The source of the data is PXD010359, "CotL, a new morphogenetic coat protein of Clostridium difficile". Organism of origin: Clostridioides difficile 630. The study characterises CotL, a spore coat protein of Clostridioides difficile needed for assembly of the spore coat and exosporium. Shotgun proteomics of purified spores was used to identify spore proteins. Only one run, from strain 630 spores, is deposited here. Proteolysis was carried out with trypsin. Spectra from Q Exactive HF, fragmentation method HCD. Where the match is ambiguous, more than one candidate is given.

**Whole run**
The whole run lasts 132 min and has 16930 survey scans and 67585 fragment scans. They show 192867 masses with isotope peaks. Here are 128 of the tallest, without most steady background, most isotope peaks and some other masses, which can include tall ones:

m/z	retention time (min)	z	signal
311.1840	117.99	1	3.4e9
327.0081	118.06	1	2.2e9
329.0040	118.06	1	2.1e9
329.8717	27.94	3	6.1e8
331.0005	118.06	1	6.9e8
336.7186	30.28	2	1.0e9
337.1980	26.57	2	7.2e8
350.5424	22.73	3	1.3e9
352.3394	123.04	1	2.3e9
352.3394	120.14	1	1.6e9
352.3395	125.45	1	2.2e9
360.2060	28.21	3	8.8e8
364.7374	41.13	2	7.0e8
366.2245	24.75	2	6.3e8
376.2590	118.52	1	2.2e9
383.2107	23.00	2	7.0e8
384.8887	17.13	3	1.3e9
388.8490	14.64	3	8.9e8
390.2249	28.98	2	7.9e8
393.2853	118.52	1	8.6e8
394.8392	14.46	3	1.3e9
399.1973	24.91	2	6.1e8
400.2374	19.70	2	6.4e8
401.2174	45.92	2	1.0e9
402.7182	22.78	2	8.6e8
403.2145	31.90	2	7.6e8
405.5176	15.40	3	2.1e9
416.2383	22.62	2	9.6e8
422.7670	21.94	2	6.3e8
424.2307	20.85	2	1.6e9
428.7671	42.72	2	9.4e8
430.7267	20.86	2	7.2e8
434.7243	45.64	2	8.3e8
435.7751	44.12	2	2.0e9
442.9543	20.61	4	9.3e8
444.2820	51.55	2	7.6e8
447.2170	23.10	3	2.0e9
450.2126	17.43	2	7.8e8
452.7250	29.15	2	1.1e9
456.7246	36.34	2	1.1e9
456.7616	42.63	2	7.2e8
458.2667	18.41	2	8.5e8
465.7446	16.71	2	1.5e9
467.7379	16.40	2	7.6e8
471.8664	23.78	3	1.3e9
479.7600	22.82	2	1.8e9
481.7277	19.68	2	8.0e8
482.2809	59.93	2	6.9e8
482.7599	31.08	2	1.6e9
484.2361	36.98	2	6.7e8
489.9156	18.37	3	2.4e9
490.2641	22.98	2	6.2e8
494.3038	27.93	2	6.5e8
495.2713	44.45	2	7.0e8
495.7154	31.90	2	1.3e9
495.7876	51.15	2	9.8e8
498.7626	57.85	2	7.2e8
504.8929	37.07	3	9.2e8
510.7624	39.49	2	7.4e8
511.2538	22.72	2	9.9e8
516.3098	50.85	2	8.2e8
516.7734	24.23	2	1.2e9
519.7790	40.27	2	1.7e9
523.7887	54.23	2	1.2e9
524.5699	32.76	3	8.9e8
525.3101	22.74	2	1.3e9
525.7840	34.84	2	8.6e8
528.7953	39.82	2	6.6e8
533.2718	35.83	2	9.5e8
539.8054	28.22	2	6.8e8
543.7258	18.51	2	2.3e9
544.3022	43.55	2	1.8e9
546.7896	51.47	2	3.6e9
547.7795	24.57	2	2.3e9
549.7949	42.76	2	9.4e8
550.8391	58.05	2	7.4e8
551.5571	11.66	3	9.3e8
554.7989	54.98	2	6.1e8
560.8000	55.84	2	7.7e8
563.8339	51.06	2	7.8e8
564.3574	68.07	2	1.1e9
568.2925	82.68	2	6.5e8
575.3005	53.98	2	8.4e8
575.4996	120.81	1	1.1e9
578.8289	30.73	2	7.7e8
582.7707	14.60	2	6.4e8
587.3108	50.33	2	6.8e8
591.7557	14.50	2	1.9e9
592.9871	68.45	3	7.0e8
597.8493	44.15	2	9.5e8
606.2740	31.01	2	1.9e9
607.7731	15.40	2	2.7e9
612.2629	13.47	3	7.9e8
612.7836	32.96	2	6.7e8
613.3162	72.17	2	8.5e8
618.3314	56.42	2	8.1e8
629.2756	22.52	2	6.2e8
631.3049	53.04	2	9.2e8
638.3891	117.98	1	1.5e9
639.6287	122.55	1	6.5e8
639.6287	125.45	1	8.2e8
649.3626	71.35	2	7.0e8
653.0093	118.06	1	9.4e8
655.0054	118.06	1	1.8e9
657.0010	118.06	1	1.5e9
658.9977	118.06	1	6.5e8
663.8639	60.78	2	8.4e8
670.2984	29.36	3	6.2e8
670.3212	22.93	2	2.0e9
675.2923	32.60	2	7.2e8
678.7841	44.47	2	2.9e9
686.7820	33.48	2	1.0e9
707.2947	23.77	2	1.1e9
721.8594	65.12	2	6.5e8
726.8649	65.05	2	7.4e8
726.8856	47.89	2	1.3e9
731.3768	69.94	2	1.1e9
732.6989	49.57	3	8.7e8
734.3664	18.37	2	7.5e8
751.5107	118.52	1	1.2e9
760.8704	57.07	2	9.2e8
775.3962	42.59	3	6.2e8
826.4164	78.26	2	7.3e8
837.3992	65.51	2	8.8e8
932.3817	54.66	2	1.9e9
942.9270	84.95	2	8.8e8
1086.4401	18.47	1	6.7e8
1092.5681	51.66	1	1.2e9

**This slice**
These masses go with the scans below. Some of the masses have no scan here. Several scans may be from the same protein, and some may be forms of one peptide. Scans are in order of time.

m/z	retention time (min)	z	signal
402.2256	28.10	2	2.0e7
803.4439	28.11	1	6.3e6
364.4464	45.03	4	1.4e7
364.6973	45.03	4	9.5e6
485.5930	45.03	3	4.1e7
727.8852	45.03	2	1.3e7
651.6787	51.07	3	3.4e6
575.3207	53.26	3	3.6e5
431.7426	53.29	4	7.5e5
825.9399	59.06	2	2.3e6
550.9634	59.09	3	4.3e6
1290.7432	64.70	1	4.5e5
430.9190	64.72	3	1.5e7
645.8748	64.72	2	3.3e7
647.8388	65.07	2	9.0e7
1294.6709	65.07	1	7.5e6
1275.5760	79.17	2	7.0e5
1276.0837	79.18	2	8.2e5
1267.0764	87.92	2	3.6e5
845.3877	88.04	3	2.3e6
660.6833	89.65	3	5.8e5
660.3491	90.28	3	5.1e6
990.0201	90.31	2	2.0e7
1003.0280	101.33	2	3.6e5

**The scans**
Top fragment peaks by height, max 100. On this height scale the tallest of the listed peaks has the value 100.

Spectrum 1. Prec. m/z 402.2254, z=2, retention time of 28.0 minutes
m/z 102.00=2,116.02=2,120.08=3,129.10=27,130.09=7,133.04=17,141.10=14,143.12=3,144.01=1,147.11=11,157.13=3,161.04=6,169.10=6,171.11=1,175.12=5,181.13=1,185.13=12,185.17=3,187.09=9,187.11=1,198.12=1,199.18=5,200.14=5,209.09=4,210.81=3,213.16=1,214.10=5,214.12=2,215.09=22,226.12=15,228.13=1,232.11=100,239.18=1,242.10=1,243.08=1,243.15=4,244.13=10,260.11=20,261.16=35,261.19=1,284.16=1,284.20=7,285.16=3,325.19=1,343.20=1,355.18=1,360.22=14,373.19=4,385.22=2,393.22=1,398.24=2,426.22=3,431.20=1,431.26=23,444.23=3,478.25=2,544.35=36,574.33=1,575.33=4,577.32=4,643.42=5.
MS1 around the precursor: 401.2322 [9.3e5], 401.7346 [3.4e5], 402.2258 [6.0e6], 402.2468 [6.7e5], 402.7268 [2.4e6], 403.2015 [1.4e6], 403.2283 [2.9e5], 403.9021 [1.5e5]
Assignments: y1 +K = 147.11; y2 +N = 261.16; y3 +V = 360.22; y4 +A = 431.26; y5 +I = 544.35; y6 +V = 643.42; b2 +C[Carbamidomethyl]V = 260.11; b3 +I = 373.19; b4 +A = 444.23; y1-18 = 129.10; y1-17 = 130.09; y2-18 = 243.15; y2-17 = 244.13; y3-17 = 343.20; b2-18 = 242.10; b3-18 = 355.18; b4-18 = 426.22; a1 = 133.04; a2 = 232.11; precursor-18(2+) = 393.22; int AV-28 = 143.12; int IA-28 = 157.13; int AV = 171.11; int IA = 185.13; int VI-28 = 185.17; int VI = 213.16; int VN = 214.12; int VIA = 284.20; int AVN = 285.16; int IAVN = 398.24
Sequence: C[Carbamidomethyl]VIAVNK
Confidence in the match: high
Alternatives: none
Source protein: Cytosol non-specific dipeptidase (pepD, Q189Q4)

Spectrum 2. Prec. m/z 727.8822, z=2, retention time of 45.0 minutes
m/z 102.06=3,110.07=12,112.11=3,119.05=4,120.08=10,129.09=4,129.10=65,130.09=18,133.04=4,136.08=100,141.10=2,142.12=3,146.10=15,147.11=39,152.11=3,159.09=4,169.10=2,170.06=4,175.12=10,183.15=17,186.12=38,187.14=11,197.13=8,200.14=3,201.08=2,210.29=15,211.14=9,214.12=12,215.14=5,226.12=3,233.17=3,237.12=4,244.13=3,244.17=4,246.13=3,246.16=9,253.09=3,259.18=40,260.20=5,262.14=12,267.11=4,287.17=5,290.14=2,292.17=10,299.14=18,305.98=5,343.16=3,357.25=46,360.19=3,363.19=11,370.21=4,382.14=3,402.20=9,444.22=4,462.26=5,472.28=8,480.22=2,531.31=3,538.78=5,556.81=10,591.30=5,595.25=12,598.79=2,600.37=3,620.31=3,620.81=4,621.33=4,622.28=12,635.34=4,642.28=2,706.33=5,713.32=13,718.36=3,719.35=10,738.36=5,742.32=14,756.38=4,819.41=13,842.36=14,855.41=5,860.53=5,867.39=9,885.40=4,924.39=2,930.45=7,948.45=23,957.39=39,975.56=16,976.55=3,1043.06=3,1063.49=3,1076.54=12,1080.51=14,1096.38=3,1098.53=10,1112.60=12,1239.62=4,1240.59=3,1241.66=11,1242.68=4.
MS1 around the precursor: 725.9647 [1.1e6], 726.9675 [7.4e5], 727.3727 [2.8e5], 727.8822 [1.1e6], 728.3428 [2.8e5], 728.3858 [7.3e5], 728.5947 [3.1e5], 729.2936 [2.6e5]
Assignments: y1 +K = 147.11; y2 +I = 260.20; y3 +P = 357.25; y4 +D = 472.28; y5 +K = 600.37; y7 +FL = 860.53; y8 +D = 975.56; y9 +H = 1112.60; y9(2+) = 556.81; y10 +E = 1241.66; y10(2+) = 621.33; b2 +NV = 214.12; b3 +E = 343.16; b4 +H = 480.22; b5 +D = 595.25; b6 +F = 742.32; b7 +L = 855.41; b9 +KD = 1098.53; y1-18 = 129.10; y1-17 = 130.09; b9-18 = 1080.51; a2 = 186.12; int EHD = 382.14; imm E = 102.06; imm H = 110.07; imm F = 120.08
Sequence: NVEHDFLKDPIK
Confidence in the match: high
Alternatives: none
Source protein: Cytosol non-specific dipeptidase (pepD, Q189Q4)

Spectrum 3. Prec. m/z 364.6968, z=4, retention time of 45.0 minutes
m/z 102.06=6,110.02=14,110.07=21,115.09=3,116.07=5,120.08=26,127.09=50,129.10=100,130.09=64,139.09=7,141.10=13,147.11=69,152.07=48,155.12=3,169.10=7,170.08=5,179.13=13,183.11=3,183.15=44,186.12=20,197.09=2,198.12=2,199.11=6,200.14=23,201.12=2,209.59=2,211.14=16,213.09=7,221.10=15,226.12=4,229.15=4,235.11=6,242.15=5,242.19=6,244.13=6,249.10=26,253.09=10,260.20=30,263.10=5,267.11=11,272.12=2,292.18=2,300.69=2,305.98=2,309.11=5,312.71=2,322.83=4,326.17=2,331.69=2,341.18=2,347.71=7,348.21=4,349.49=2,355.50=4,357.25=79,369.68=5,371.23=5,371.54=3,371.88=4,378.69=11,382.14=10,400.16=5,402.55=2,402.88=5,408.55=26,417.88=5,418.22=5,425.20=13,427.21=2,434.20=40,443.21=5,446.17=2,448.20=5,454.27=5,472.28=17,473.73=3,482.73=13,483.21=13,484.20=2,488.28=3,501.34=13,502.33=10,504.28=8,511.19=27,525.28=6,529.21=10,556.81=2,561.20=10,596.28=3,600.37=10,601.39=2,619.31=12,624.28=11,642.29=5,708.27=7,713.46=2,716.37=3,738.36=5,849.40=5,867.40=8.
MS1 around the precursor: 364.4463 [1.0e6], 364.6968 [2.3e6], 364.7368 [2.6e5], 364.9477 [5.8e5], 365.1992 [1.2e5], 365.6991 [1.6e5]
Assignments: y1 +K = 147.11; y2 +I = 260.20; y3 +P = 357.25; y3(2+) = 179.13; y4 +D = 472.28; y5 +K = 600.37; y5(2+) = 300.69; y6 +L = 713.46; y8(2+) +DF = 488.28; y9(2+) +H = 556.81; y9(3+) = 371.54; y1-18 = 129.10; y1-17 = 130.09; y2-18 = 242.19; y4-18 = 454.27; y5-17(2+) = 292.18; b2-17 = 197.09; a2 = 186.12; int DPI = 326.17; int KDP = 341.18; int EHD = 382.14; int HDF = 400.16; int DFLK = 504.28; int EHDF = 529.21; imm E = 102.06; imm H = 110.07; imm F = 120.08; y9(3+) 13C = 371.88
Sequence: NVEHDFLKDPIK isolated at M+1
Confidence in the match: high
Alternatives: none
Source protein: Cytosol non-specific dipeptidase (pepD, Q189Q4)

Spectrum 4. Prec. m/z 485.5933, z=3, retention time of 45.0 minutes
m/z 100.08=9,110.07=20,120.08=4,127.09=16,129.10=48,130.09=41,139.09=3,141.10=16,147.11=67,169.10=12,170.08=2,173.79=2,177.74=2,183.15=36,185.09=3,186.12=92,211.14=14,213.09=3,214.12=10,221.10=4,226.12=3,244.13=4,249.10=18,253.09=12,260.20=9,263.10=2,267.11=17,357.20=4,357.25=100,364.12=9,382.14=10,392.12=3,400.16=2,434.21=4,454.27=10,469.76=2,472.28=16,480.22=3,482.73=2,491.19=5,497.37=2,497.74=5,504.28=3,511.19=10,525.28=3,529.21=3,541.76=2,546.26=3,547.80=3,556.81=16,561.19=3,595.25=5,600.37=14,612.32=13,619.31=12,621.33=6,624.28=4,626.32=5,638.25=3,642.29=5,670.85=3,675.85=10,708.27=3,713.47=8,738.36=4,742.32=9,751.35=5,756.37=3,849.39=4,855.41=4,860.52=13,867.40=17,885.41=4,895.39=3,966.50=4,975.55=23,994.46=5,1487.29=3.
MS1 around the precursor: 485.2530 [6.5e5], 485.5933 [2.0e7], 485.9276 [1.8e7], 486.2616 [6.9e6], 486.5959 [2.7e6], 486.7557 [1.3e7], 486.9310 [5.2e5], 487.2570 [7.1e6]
Same neutral mass as scan 2, in a different charge state and at about the same time. The peaks in common include scan 2's y2, y3, y4, y5, y7, y8, y9(2+) and y10(2+).
Assignments: y1 +K = 147.11; y2 +I = 260.20; y3 +P = 357.25; y4 +D = 472.28; y5 +K = 600.37; y6 +L = 713.47; y7 +F = 860.52; y8 +D = 975.55; y9(2+) +H = 556.81; y10(2+) +E = 621.33; b2 +NV = 214.12; b4 +EH = 480.22; b5 +D = 595.25; b6 +F = 742.32; b7 +L = 855.41; y1-18 = 129.10; y1-17 = 130.09; y4-18 = 454.27; y9-18(2+) = 547.80; y10-18(2+) = 612.32; a2 = 186.12; int PI-28 = 183.15; int DP-28 = 185.09; int PI = 211.14; int DP = 213.09; int KD = 244.13; int EH-18 = 249.10; int HD = 253.09; int DF = 263.10; int EH = 267.11; int EHD-18 = 364.12; int EHD = 382.14; int HDF = 400.16; int DFLK = 504.28; int EHDF = 529.21; imm H = 110.07; imm F = 120.08
Sequence: NVEHDFLKDPIK
Confidence in the match: high
Alternatives: none
Source protein: Cytosol non-specific dipeptidase (pepD, Q189Q4)

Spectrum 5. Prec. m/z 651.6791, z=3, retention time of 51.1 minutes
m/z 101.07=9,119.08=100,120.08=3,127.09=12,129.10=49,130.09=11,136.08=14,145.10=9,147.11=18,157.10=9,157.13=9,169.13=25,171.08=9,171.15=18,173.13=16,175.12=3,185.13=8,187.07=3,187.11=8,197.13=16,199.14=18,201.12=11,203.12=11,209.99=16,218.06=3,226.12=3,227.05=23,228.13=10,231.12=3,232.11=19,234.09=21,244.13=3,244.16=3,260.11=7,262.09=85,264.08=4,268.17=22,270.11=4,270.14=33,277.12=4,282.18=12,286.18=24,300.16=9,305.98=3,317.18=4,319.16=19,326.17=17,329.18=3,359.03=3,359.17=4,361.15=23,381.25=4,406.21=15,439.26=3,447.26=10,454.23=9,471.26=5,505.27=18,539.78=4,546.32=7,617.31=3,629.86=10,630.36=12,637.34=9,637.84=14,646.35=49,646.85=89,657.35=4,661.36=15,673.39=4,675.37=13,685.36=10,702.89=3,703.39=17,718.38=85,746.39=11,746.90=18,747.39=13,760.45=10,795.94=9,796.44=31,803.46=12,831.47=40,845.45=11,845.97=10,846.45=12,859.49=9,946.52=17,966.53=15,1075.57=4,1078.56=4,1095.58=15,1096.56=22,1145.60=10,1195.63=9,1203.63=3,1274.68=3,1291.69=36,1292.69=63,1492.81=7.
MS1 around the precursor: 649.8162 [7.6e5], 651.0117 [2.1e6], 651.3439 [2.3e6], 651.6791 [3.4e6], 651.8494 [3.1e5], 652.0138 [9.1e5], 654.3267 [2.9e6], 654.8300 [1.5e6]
Assignments: y1 +K = 147.11; y3 +GD = 319.16; y4 +K = 447.26; y5 +V = 546.32; y6 +E = 675.37; y7 +K = 803.46; y8 +Y = 966.53; y9 +E = 1095.58; y11 +PV = 1291.69; y11(2+) = 646.35; y12(2+) +L = 702.89; y14(2+) +VS = 795.94; b2 +TC[Carbamidomethyl] = 262.09; b3 +V = 361.15; b15(2+) = 845.45; y1-18 = 129.10; y1-17 = 130.09; y2-18 = 244.13; y6-18 = 657.35; y6-18(2+) = 329.18; y11-17 = 1274.68; y11-18(2+) = 637.34; a2 = 234.09; int VVS-18 = 268.17; int VVS = 286.18; int PVE = 326.17; int C[Carbamidomethyl]VV = 359.17; int LPVE = 439.26; imm Y = 136.08; y11-18(2+) 13C = 637.84; y11(2+) 13C = 646.85; y12(2+) 13C = 703.39; y14(2+) 13C = 796.44; y11 13C = 1292.69
Sequence: TC[Carbamidomethyl]VVSLPVEYKEVKGDK isolated at M+2
Confidence in the match: high
Alternatives: none
Source protein: Cytosol non-specific dipeptidase (pepD, Q189Q4)

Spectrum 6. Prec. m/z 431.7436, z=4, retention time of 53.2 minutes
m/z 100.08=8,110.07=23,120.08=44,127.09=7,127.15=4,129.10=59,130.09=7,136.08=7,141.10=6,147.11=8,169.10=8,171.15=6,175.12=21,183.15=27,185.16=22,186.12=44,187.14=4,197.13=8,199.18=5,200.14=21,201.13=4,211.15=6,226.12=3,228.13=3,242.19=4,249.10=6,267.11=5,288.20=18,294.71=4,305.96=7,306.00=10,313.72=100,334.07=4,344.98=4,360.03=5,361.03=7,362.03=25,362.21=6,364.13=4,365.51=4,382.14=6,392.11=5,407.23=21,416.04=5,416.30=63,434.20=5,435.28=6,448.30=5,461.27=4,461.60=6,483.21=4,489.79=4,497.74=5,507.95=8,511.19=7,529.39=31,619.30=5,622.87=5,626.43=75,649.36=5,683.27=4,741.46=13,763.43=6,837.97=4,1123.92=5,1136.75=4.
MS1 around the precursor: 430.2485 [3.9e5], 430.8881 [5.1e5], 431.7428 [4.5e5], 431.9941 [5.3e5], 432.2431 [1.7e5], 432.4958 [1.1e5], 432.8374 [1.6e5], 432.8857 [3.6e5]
Compared with scan 4, the neutral mass is about 269.19 Da heavier. Shifted by that mass: scan 4's y1 to 416.30 (y3 here), y2 to 529.39 (y4 here), y3 to 626.43 (y5 here), y4 to 741.46 (y6 here).
Assignments: y1 +R = 175.12; y2 +L = 288.20; y3 +K = 416.30; y4 +I = 529.39; y5 +P = 626.43; y5(2+) = 313.72; y6 +D = 741.46; y7(2+) +K = 435.28; y10(2+) +DFL = 622.87; y11(3+) +H = 461.27; y3-17(2+) = 200.14; a2 = 186.12; int PI-28 = 183.15; int PI = 211.15; int LK = 242.19; int EH-18 = 249.10; int EH = 267.11; int EHD-18 = 364.13; int EHD = 382.14; imm H = 110.07; imm F = 120.08; y11(3+) 13C = 461.60
Sequence: NVEHDFLKDPIKLR
Confidence in the match: high
Alternatives: none
Source protein: Cytosol non-specific dipeptidase (pepD, Q189Q4)

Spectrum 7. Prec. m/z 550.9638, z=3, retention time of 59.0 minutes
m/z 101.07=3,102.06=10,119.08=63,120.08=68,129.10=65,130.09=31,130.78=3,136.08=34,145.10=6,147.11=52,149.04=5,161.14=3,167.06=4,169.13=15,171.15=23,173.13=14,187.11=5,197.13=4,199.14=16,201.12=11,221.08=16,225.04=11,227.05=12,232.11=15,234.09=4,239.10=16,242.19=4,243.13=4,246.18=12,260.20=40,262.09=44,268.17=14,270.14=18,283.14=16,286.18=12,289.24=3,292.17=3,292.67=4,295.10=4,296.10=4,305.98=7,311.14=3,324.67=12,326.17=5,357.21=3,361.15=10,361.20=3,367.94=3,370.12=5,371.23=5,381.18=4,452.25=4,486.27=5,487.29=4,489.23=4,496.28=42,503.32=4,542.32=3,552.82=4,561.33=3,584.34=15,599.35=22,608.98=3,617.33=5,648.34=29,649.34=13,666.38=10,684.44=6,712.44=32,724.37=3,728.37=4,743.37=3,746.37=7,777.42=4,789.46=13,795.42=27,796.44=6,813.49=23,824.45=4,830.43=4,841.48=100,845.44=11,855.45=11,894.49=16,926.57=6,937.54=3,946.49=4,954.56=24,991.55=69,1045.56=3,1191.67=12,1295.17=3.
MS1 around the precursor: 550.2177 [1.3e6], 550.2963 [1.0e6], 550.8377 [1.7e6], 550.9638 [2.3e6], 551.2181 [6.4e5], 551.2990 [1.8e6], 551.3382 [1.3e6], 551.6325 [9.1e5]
Assignments: y1 +K = 147.11; y2 +V = 246.18; y4 +KE = 503.32; y5 +Y = 666.38; y6 +E = 795.42; y7 +V = 894.49; y8 +P = 991.55; y8(2+) = 496.28; y9(2+) +L = 552.82; y10 +S = 1191.67; b2 +TC[Carbamidomethyl] = 262.09; b3 +V = 361.15; y1-18 = 129.10; y1-17 = 130.09; y3-18 = 357.21; y6-18 = 777.42; a2 = 234.09; int VVS-18 = 268.17; int VVS = 286.18; int PVE = 326.17; int PVEY = 489.23; int PVEYK = 617.33; int PVEYKE = 746.37; imm E = 102.06; imm Y = 136.08
Sequence: TC[Carbamidomethyl]VVSLPVEYKEVK
Confidence in the match: high
Alternatives: none
Source protein: Cytosol non-specific dipeptidase (pepD, Q189Q4)

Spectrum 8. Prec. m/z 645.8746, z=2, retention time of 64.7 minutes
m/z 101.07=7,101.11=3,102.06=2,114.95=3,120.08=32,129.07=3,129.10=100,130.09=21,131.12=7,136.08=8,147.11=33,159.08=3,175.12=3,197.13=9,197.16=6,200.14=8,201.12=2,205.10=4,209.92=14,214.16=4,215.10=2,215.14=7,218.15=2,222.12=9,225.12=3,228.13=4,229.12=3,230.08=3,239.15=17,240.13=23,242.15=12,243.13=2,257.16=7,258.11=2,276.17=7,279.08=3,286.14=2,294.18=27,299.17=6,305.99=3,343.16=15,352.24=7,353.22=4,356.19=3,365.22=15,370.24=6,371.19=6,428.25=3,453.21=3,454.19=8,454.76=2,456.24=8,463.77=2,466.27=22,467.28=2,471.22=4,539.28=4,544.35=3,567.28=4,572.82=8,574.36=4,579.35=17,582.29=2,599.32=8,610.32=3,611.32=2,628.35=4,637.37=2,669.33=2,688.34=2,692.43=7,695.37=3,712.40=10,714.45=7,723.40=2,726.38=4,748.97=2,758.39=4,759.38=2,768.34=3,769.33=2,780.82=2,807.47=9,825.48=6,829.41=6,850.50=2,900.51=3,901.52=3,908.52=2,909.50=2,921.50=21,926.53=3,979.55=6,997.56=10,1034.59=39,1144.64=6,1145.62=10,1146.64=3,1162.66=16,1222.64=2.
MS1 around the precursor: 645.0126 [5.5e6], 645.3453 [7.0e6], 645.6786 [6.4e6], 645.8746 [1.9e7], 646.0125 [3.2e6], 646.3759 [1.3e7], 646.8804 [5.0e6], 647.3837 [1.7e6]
Assignments: y1 +K = 147.11; y2 +F = 294.18; y3 +A = 365.22; y4 +T = 466.27; y5 +L = 579.35; y6 +I = 692.43; y7 +D = 807.47; y8 +N = 921.50; y9 +I = 1034.59; y10 +Q = 1162.66; b2 +KQ = 257.16; b3 +I = 370.24; b5 +ND = 599.32; b6 +I = 712.40; b7 +L = 825.48; b8 +T = 926.53; b8(2+) = 463.77; b9 +A = 997.56; b10 +F = 1144.64; b10(2+) = 572.82; y1-18 = 129.10; y1-17 = 130.09; y2-18 = 276.17; y10-17 = 1145.62; b2-18 = 239.15; b2-17 = 240.13; b3-18 = 352.24; b3-17 = 353.22; b5-17 = 582.29; b6-17 = 695.37; b8-18 = 908.52; b8-17 = 909.50; b8-18(2+) = 454.76; b9-18 = 979.55; a1 = 101.11; precursor-17(2+) = 637.37; int LT-18 = 197.13; int IN-28 = 200.14; int DI-28 = 201.12; int QI-28 = 214.16; int LT = 215.14; int IN = 228.13; int DI = 229.12; int ND = 230.08; int QI = 242.15; int IND = 343.16; int QIN = 356.19; int INDI = 456.24; int QIND = 471.22; imm Q = 101.07; imm F = 120.08
Sequence: KQINDILTAFK
Confidence in the match: high
Alternatives: none
Source protein: Cytosol non-specific dipeptidase (pepD, Q189Q4)

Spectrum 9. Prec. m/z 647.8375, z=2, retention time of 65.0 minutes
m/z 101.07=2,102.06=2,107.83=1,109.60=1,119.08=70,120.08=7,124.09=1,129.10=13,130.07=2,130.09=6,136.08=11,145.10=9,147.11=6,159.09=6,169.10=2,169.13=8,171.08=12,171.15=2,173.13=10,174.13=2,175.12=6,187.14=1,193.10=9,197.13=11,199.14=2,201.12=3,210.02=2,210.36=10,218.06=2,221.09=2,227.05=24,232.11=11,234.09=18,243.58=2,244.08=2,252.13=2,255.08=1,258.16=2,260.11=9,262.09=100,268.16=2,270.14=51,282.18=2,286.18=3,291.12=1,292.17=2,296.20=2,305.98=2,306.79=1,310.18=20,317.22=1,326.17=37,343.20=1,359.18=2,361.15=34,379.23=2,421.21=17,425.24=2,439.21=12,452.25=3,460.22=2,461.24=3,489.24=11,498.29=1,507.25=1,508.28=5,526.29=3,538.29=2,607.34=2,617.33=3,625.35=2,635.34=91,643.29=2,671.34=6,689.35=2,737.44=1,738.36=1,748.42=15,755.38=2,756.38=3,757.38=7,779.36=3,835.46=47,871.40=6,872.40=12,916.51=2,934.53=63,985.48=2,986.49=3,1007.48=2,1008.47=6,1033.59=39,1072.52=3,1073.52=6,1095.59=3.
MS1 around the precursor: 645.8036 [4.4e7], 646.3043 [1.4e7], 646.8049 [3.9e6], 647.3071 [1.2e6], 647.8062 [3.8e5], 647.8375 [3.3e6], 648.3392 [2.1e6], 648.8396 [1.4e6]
Compared with scan 7, the neutral mass is about 356.21 Da lighter. Recurring here: scan 7's b2, b3 and y1. Shifted by that mass: scan 7's y5 to 310.18 (y2 here), y6 to 439.21 (y3 here), y7 to 538.29 (y4 here), y8 to 635.34 (y5 here), y10 to 835.46 (y7 here).
Assignments: y1 +K = 147.11; y2 +Y = 310.18; y3 +E = 439.21; y4 +V = 538.29; y5 +P = 635.34; y6 +L = 748.42; y7 +S = 835.46; y8 +V = 934.53; y9 +V = 1033.59; b2 +TC[Carbamidomethyl] = 262.09; b3 +V = 361.15; b4 +V = 460.22; y1-18 = 129.10; y1-17 = 130.09; y2-18 = 292.17; y3-18 = 421.21; y5-18 = 617.33; y8-18 = 916.51; b2-18 = 244.08; a2 = 234.09; int PV-28 = 169.13; int VV-28 = 171.15; int SL-28 = 173.13; int PV = 197.13; int VV = 199.14; int SL = 201.12; int C[Carbamidomethyl]V-28 = 232.11; int C[Carbamidomethyl]V = 260.11; int VVS-18 = 268.16; int VVS = 286.18; int PVE = 326.17; int PVEY = 489.24; imm E = 102.06; imm Y = 136.08; int SL-28 13C = 174.13
Sequence: TC[Carbamidomethyl]VVSLPVEYK
Confidence in the match: high
Alternatives: none
Source protein: Cytosol non-specific dipeptidase (pepD, Q189Q4)

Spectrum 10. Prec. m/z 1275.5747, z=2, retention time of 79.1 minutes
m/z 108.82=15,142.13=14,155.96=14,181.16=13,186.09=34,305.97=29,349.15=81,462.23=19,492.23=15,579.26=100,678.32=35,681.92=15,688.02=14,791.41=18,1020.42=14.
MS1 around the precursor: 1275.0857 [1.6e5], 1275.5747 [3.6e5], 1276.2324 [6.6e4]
Assignments: y5 = 492.23; y6 +S = 579.26; y7 +V = 678.32; y8 +L = 791.41; b2 +GQ = 186.09; b3 +Y = 349.15; b4 +I = 462.23
Sequence: GQYILN[Deamidated]M[Oxidation]DSEEEGYLLVSC[Carbamidomethyl]AGGK
Confidence in the match: low
Alternatives: GQYILNM[Oxidation]DSEEEGYLLVSC[Carbamidomethyl]AGGK isolated at M+1 (very low)
A deamidated peptide is hard to tell from a heavier isotope of the unmodified one.
Source protein: Cytosol non-specific dipeptidase (pepD, Q189Q4)

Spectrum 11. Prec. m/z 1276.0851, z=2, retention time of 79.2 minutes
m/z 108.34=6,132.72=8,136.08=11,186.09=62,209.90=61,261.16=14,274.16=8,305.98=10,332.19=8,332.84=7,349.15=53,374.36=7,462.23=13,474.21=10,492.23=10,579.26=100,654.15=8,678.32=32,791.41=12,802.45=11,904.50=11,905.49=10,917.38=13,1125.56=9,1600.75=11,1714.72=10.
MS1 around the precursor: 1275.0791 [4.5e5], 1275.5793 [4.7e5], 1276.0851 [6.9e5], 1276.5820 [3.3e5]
Assignments: y3 +GGK = 261.16; y4 +A = 332.19; y5 +C[Carbamidomethyl] = 492.23; y6 +S = 579.26; y7 +V = 678.32; y8 +L = 791.41; y9 +L = 904.50; b2 +GQ = 186.09; b3 +Y = 349.15; b4 +I = 462.23; imm Y = 136.08
Sequence: GQYILNM[Oxidation]DSEEEGYLLVSC[Carbamidomethyl]AGGK isolated at M+2
Confidence in the match: fairly high
Alternatives: none
Source protein: Cytosol non-specific dipeptidase (pepD, Q189Q4)

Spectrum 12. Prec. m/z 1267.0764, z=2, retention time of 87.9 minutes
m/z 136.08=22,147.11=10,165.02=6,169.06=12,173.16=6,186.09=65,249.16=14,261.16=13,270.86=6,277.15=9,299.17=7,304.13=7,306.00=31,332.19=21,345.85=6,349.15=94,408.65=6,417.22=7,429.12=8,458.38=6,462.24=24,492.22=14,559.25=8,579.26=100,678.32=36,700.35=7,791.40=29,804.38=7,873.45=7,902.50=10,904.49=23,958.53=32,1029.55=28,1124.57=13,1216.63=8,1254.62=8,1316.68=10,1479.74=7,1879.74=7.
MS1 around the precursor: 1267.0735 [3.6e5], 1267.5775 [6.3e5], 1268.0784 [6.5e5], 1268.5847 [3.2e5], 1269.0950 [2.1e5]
Assignments: y1 +K = 147.11; y3 +GG = 261.16; y4 +A = 332.19; y5 +C[Carbamidomethyl] = 492.22; y6 +S = 579.26; y7 +V = 678.32; y8 +L = 791.40; y9 +L = 904.49; y11 +GY = 1124.57; b2 +GQ = 186.09; b3 +Y = 349.15; b4 +I = 462.24; b2-17 = 169.06; int YI-28 = 249.16; int YI = 277.15; imm Y = 136.08
Sequence: GQYILNMDSEEEGYLLVSC[Carbamidomethyl]AGGK
Confidence in the match: high
Alternatives: none
Source protein: Cytosol non-specific dipeptidase (pepD, Q189Q4)

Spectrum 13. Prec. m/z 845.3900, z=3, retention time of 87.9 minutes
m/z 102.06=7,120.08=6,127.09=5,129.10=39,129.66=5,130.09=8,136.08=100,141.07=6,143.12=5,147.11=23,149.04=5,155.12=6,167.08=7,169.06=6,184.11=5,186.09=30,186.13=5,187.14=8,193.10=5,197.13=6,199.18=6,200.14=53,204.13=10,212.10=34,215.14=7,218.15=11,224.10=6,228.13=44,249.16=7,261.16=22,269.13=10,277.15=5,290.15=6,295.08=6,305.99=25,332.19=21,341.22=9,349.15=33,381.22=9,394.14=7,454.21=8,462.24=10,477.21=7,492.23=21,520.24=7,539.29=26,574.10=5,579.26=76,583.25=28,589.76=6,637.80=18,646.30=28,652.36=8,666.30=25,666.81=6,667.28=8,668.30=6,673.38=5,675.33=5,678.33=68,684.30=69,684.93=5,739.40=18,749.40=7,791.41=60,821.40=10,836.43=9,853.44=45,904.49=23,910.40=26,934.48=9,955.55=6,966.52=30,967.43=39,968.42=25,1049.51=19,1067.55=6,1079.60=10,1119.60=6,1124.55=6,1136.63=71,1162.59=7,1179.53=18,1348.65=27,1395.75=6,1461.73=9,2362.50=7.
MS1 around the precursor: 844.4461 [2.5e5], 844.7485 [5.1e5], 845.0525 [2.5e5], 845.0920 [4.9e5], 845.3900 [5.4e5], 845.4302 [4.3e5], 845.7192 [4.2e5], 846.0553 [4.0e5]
Assignments: y1 +K = 147.11; y2 +G = 204.13; y3 +G = 261.16; y4 +A = 332.19; y5 +C[Carbamidomethyl] = 492.23; y6 +S = 579.26; y7 +V = 678.33; y8 +L = 791.41; y9 +L = 904.49; y10 +Y = 1067.55; b2 +GQ = 186.09; b3 +Y = 349.15; b4 +I = 462.24; y1-18 = 129.10; y1-17 = 130.09; y2-18 = 186.13; b2-17 = 169.06; int ILN = 341.22; imm E = 102.06; imm Y = 136.08
Sequence: GQYILNMDSEEEGYLLVSC[Carbamidomethyl]AGGK isolated at M+1
Confidence in the match: fairly high
Alternatives: GQYILN[Deamidated]MDSEEEGYLLVSC[Carbamidomethyl]AGGK (very low)
A deamidated peptide is hard to tell from a heavier isotope of the unmodified one.
Source protein: Cytosol non-specific dipeptidase (pepD, Q189Q4)

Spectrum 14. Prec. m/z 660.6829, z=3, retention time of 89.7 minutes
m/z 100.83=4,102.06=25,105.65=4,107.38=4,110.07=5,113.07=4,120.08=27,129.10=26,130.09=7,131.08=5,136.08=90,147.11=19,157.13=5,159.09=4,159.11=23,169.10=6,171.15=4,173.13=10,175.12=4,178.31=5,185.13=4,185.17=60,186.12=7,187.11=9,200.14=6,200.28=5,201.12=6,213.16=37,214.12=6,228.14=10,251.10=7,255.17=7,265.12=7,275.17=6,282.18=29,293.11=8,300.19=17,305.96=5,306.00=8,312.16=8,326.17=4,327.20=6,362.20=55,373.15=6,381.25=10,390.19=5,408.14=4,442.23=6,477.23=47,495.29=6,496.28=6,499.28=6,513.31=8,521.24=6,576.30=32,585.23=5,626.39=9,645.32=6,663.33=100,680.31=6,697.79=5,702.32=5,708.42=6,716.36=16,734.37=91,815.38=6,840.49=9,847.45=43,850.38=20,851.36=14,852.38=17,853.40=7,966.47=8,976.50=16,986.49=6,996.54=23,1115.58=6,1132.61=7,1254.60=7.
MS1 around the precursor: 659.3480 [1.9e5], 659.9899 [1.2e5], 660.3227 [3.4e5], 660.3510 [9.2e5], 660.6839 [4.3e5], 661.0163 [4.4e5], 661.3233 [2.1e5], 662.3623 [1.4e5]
Assignments: y1 +K = 147.11; y4 +GGT = 362.20; y5 +D = 477.23; y6 +V = 576.30; y7 +S = 663.33; y8 +A = 734.37; y9 +L = 847.45; y10 +E = 976.50; y12 +DY = 1254.60; b2 +VL = 213.16; b3 +S = 300.19; b6 +VLN = 626.39; b8 +VD = 840.49; b10 +YE = 1132.61; y1-18 = 129.10; y1-17 = 130.09; y7-18 = 645.32; y8-18 = 716.36; b3-18 = 282.18; b4-18 = 381.25; b7-17 = 708.42; b10-17 = 1115.58; a2 = 185.17; int LA-28 = 157.13; int SV-28 = 159.11; int SV-18 = 169.10; int LS-28 = 173.13; int LA = 185.13; int NV-28 = 186.12; int SV = 187.11; int LN-28 = 200.14; int LS = 201.12; int NV = 214.12; int LN = 228.14; int YE-28 = 265.12; int YE = 293.11; int VLN = 327.20; int DYE = 408.14; int LNVD = 442.23; imm E = 102.06; imm Y = 136.08
Sequence: VLSVLNVDYELASVDGGTK isolated at M+1
Confidence in the match: high
Alternatives: none
Source protein: Cytosol non-specific dipeptidase (pepD, Q189Q4)

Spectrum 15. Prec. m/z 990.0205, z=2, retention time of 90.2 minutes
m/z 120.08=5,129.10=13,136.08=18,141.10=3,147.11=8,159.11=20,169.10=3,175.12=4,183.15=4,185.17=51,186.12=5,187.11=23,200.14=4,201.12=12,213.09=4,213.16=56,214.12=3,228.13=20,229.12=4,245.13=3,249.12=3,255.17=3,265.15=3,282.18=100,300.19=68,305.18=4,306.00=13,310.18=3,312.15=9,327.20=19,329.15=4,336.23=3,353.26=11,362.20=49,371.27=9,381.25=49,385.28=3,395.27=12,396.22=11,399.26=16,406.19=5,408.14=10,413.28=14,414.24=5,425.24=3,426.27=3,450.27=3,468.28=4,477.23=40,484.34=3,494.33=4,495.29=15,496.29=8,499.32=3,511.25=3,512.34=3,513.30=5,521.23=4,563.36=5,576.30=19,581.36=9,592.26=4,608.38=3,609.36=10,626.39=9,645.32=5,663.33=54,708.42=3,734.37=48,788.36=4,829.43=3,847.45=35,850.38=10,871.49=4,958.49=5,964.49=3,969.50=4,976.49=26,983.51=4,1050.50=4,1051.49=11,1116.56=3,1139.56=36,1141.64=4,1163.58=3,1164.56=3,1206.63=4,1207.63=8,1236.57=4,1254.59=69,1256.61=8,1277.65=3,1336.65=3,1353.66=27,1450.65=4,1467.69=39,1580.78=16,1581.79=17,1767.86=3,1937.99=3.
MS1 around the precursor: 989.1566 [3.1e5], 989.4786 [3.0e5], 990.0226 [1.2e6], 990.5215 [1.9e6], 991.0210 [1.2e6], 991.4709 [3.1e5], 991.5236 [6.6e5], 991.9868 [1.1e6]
Assignments: y1 +K = 147.11; y3 +GT = 305.18; y4 +G = 362.20; y5 +D = 477.23; y6 +V = 576.30; y7 +S = 663.33; y8 +A = 734.37; y9 +L = 847.45; y10 +E = 976.49; y11 +Y = 1139.56; y12 +D = 1254.59; y13 +V = 1353.66; y14 +N = 1467.69; y15 +L = 1580.78; b2 +VL = 213.16; b3 +S = 300.19; b4 +V = 399.26; b5 +L = 512.34; b6 +N = 626.39; y1-18 = 129.10; y7-18 = 645.32; y9-18 = 829.43; y10-18 = 958.49; y12-18 = 1236.57; b3-18 = 282.18; b4-18 = 381.25; b5-18 = 494.33; b6-18 = 608.38; b6-17 = 609.36; b7-17 = 708.42; a2 = 185.17; a4 = 371.27; int SV-28 = 159.11; int SV-18 = 169.10; int NV-28 = 186.12; int SV = 187.11; int LN-28 = 200.14; int LS = 201.12; int NV = 214.12; int LN = 228.13; int VLN = 327.20; int NVD = 329.15; int YEL = 406.19; int DYE = 408.14; int LSVL = 413.28; int SVLN = 414.24; int VLNV = 426.27; int DYEL = 521.23; imm Y = 136.08; y15 13C = 1581.79
Sequence: VLSVLNVDYELASVDGGTK
Confidence in the match: high
Alternatives: none
Source protein: Cytosol non-specific dipeptidase (pepD, Q189Q4)

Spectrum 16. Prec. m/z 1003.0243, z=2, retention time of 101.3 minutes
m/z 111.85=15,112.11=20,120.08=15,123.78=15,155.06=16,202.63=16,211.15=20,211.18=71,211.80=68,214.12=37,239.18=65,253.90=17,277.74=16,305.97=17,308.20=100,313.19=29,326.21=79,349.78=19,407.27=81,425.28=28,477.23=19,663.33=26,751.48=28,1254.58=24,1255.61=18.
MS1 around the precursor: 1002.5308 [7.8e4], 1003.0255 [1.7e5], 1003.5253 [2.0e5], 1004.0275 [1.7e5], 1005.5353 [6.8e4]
Assignments: y5 = 477.23; y7 +SV = 663.33; y12 = 1254.58; b2 +[Delta:H(2)C(2)]-VL = 239.18; b3 +S = 326.21; b4 +V = 425.28; b7 +LNV = 751.48; b3-18 = 308.20; b4-18 = 407.27; a2 = 211.18; int NV = 214.12
Sequence: [Delta:H(2)C(2)]-VLSVLNVDYELASVDGGTK
Confidence in the match: low
Alternatives: none
Source protein: Cytosol non-specific dipeptidase (pepD, Q189Q4), if the peptide is right

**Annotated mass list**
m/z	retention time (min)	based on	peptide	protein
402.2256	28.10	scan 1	C[Carbamidomethyl]VIAVNK	pepD
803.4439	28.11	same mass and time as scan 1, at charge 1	C[Carbamidomethyl]VIAVNK	pepD
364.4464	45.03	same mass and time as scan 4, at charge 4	NVEHDFLKDPIK	pepD
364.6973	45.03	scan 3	NVEHDFLKDPIK isolated at M+1	pepD
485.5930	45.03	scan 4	NVEHDFLKDPIK	pepD
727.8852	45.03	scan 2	NVEHDFLKDPIK	pepD
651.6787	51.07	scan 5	TC[Carbamidomethyl]VVSLPVEYKEVKGDK isolated at M+2	pepD
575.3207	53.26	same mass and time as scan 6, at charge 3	NVEHDFLKDPIKLR	pepD
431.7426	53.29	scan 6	NVEHDFLKDPIKLR	pepD
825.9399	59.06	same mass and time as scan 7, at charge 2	TC[Carbamidomethyl]VVSLPVEYKEVK	pepD
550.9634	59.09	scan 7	TC[Carbamidomethyl]VVSLPVEYKEVK	pepD
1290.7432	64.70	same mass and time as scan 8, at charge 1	KQINDILTAFK	pepD
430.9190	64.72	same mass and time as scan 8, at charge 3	KQINDILTAFK	pepD
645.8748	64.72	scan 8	KQINDILTAFK	pepD
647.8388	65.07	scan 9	TC[Carbamidomethyl]VVSLPVEYK	pepD
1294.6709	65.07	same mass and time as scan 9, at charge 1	TC[Carbamidomethyl]VVSLPVEYK	pepD
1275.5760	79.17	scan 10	GQYILN[Deamidated]M[Oxidation]DSEEEGYLLVSC[Carbamidomethyl]AGGK (uncertain)	pepD
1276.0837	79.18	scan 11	GQYILNM[Oxidation]DSEEEGYLLVSC[Carbamidomethyl]AGGK isolated at M+2	pepD
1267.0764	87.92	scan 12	GQYILNMDSEEEGYLLVSC[Carbamidomethyl]AGGK	pepD
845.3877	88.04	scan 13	GQYILNMDSEEEGYLLVSC[Carbamidomethyl]AGGK isolated at M+1	pepD
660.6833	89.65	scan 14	VLSVLNVDYELASVDGGTK isolated at M+1	pepD
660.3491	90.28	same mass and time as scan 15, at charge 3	VLSVLNVDYELASVDGGTK	pepD
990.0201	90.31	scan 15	VLSVLNVDYELASVDGGTK	pepD
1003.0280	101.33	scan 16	[Delta:H(2)C(2)]-VLSVLNVDYELASVDGGTK (only a guess)	pepD, if the peptide is right

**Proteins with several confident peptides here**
- Scans 1, 2, 3, 4, 5, 6, 7, 8, 9, 10, 11, 12, 13, 14 and 15: 9 peptides of Cytosol non-specific dipeptidase (pepD, Q189Q4). These scans cover residues 87-100, 163-202, 235-253, 263-269 and 277-287 of its 483 residues. Scan 16 may belong here too.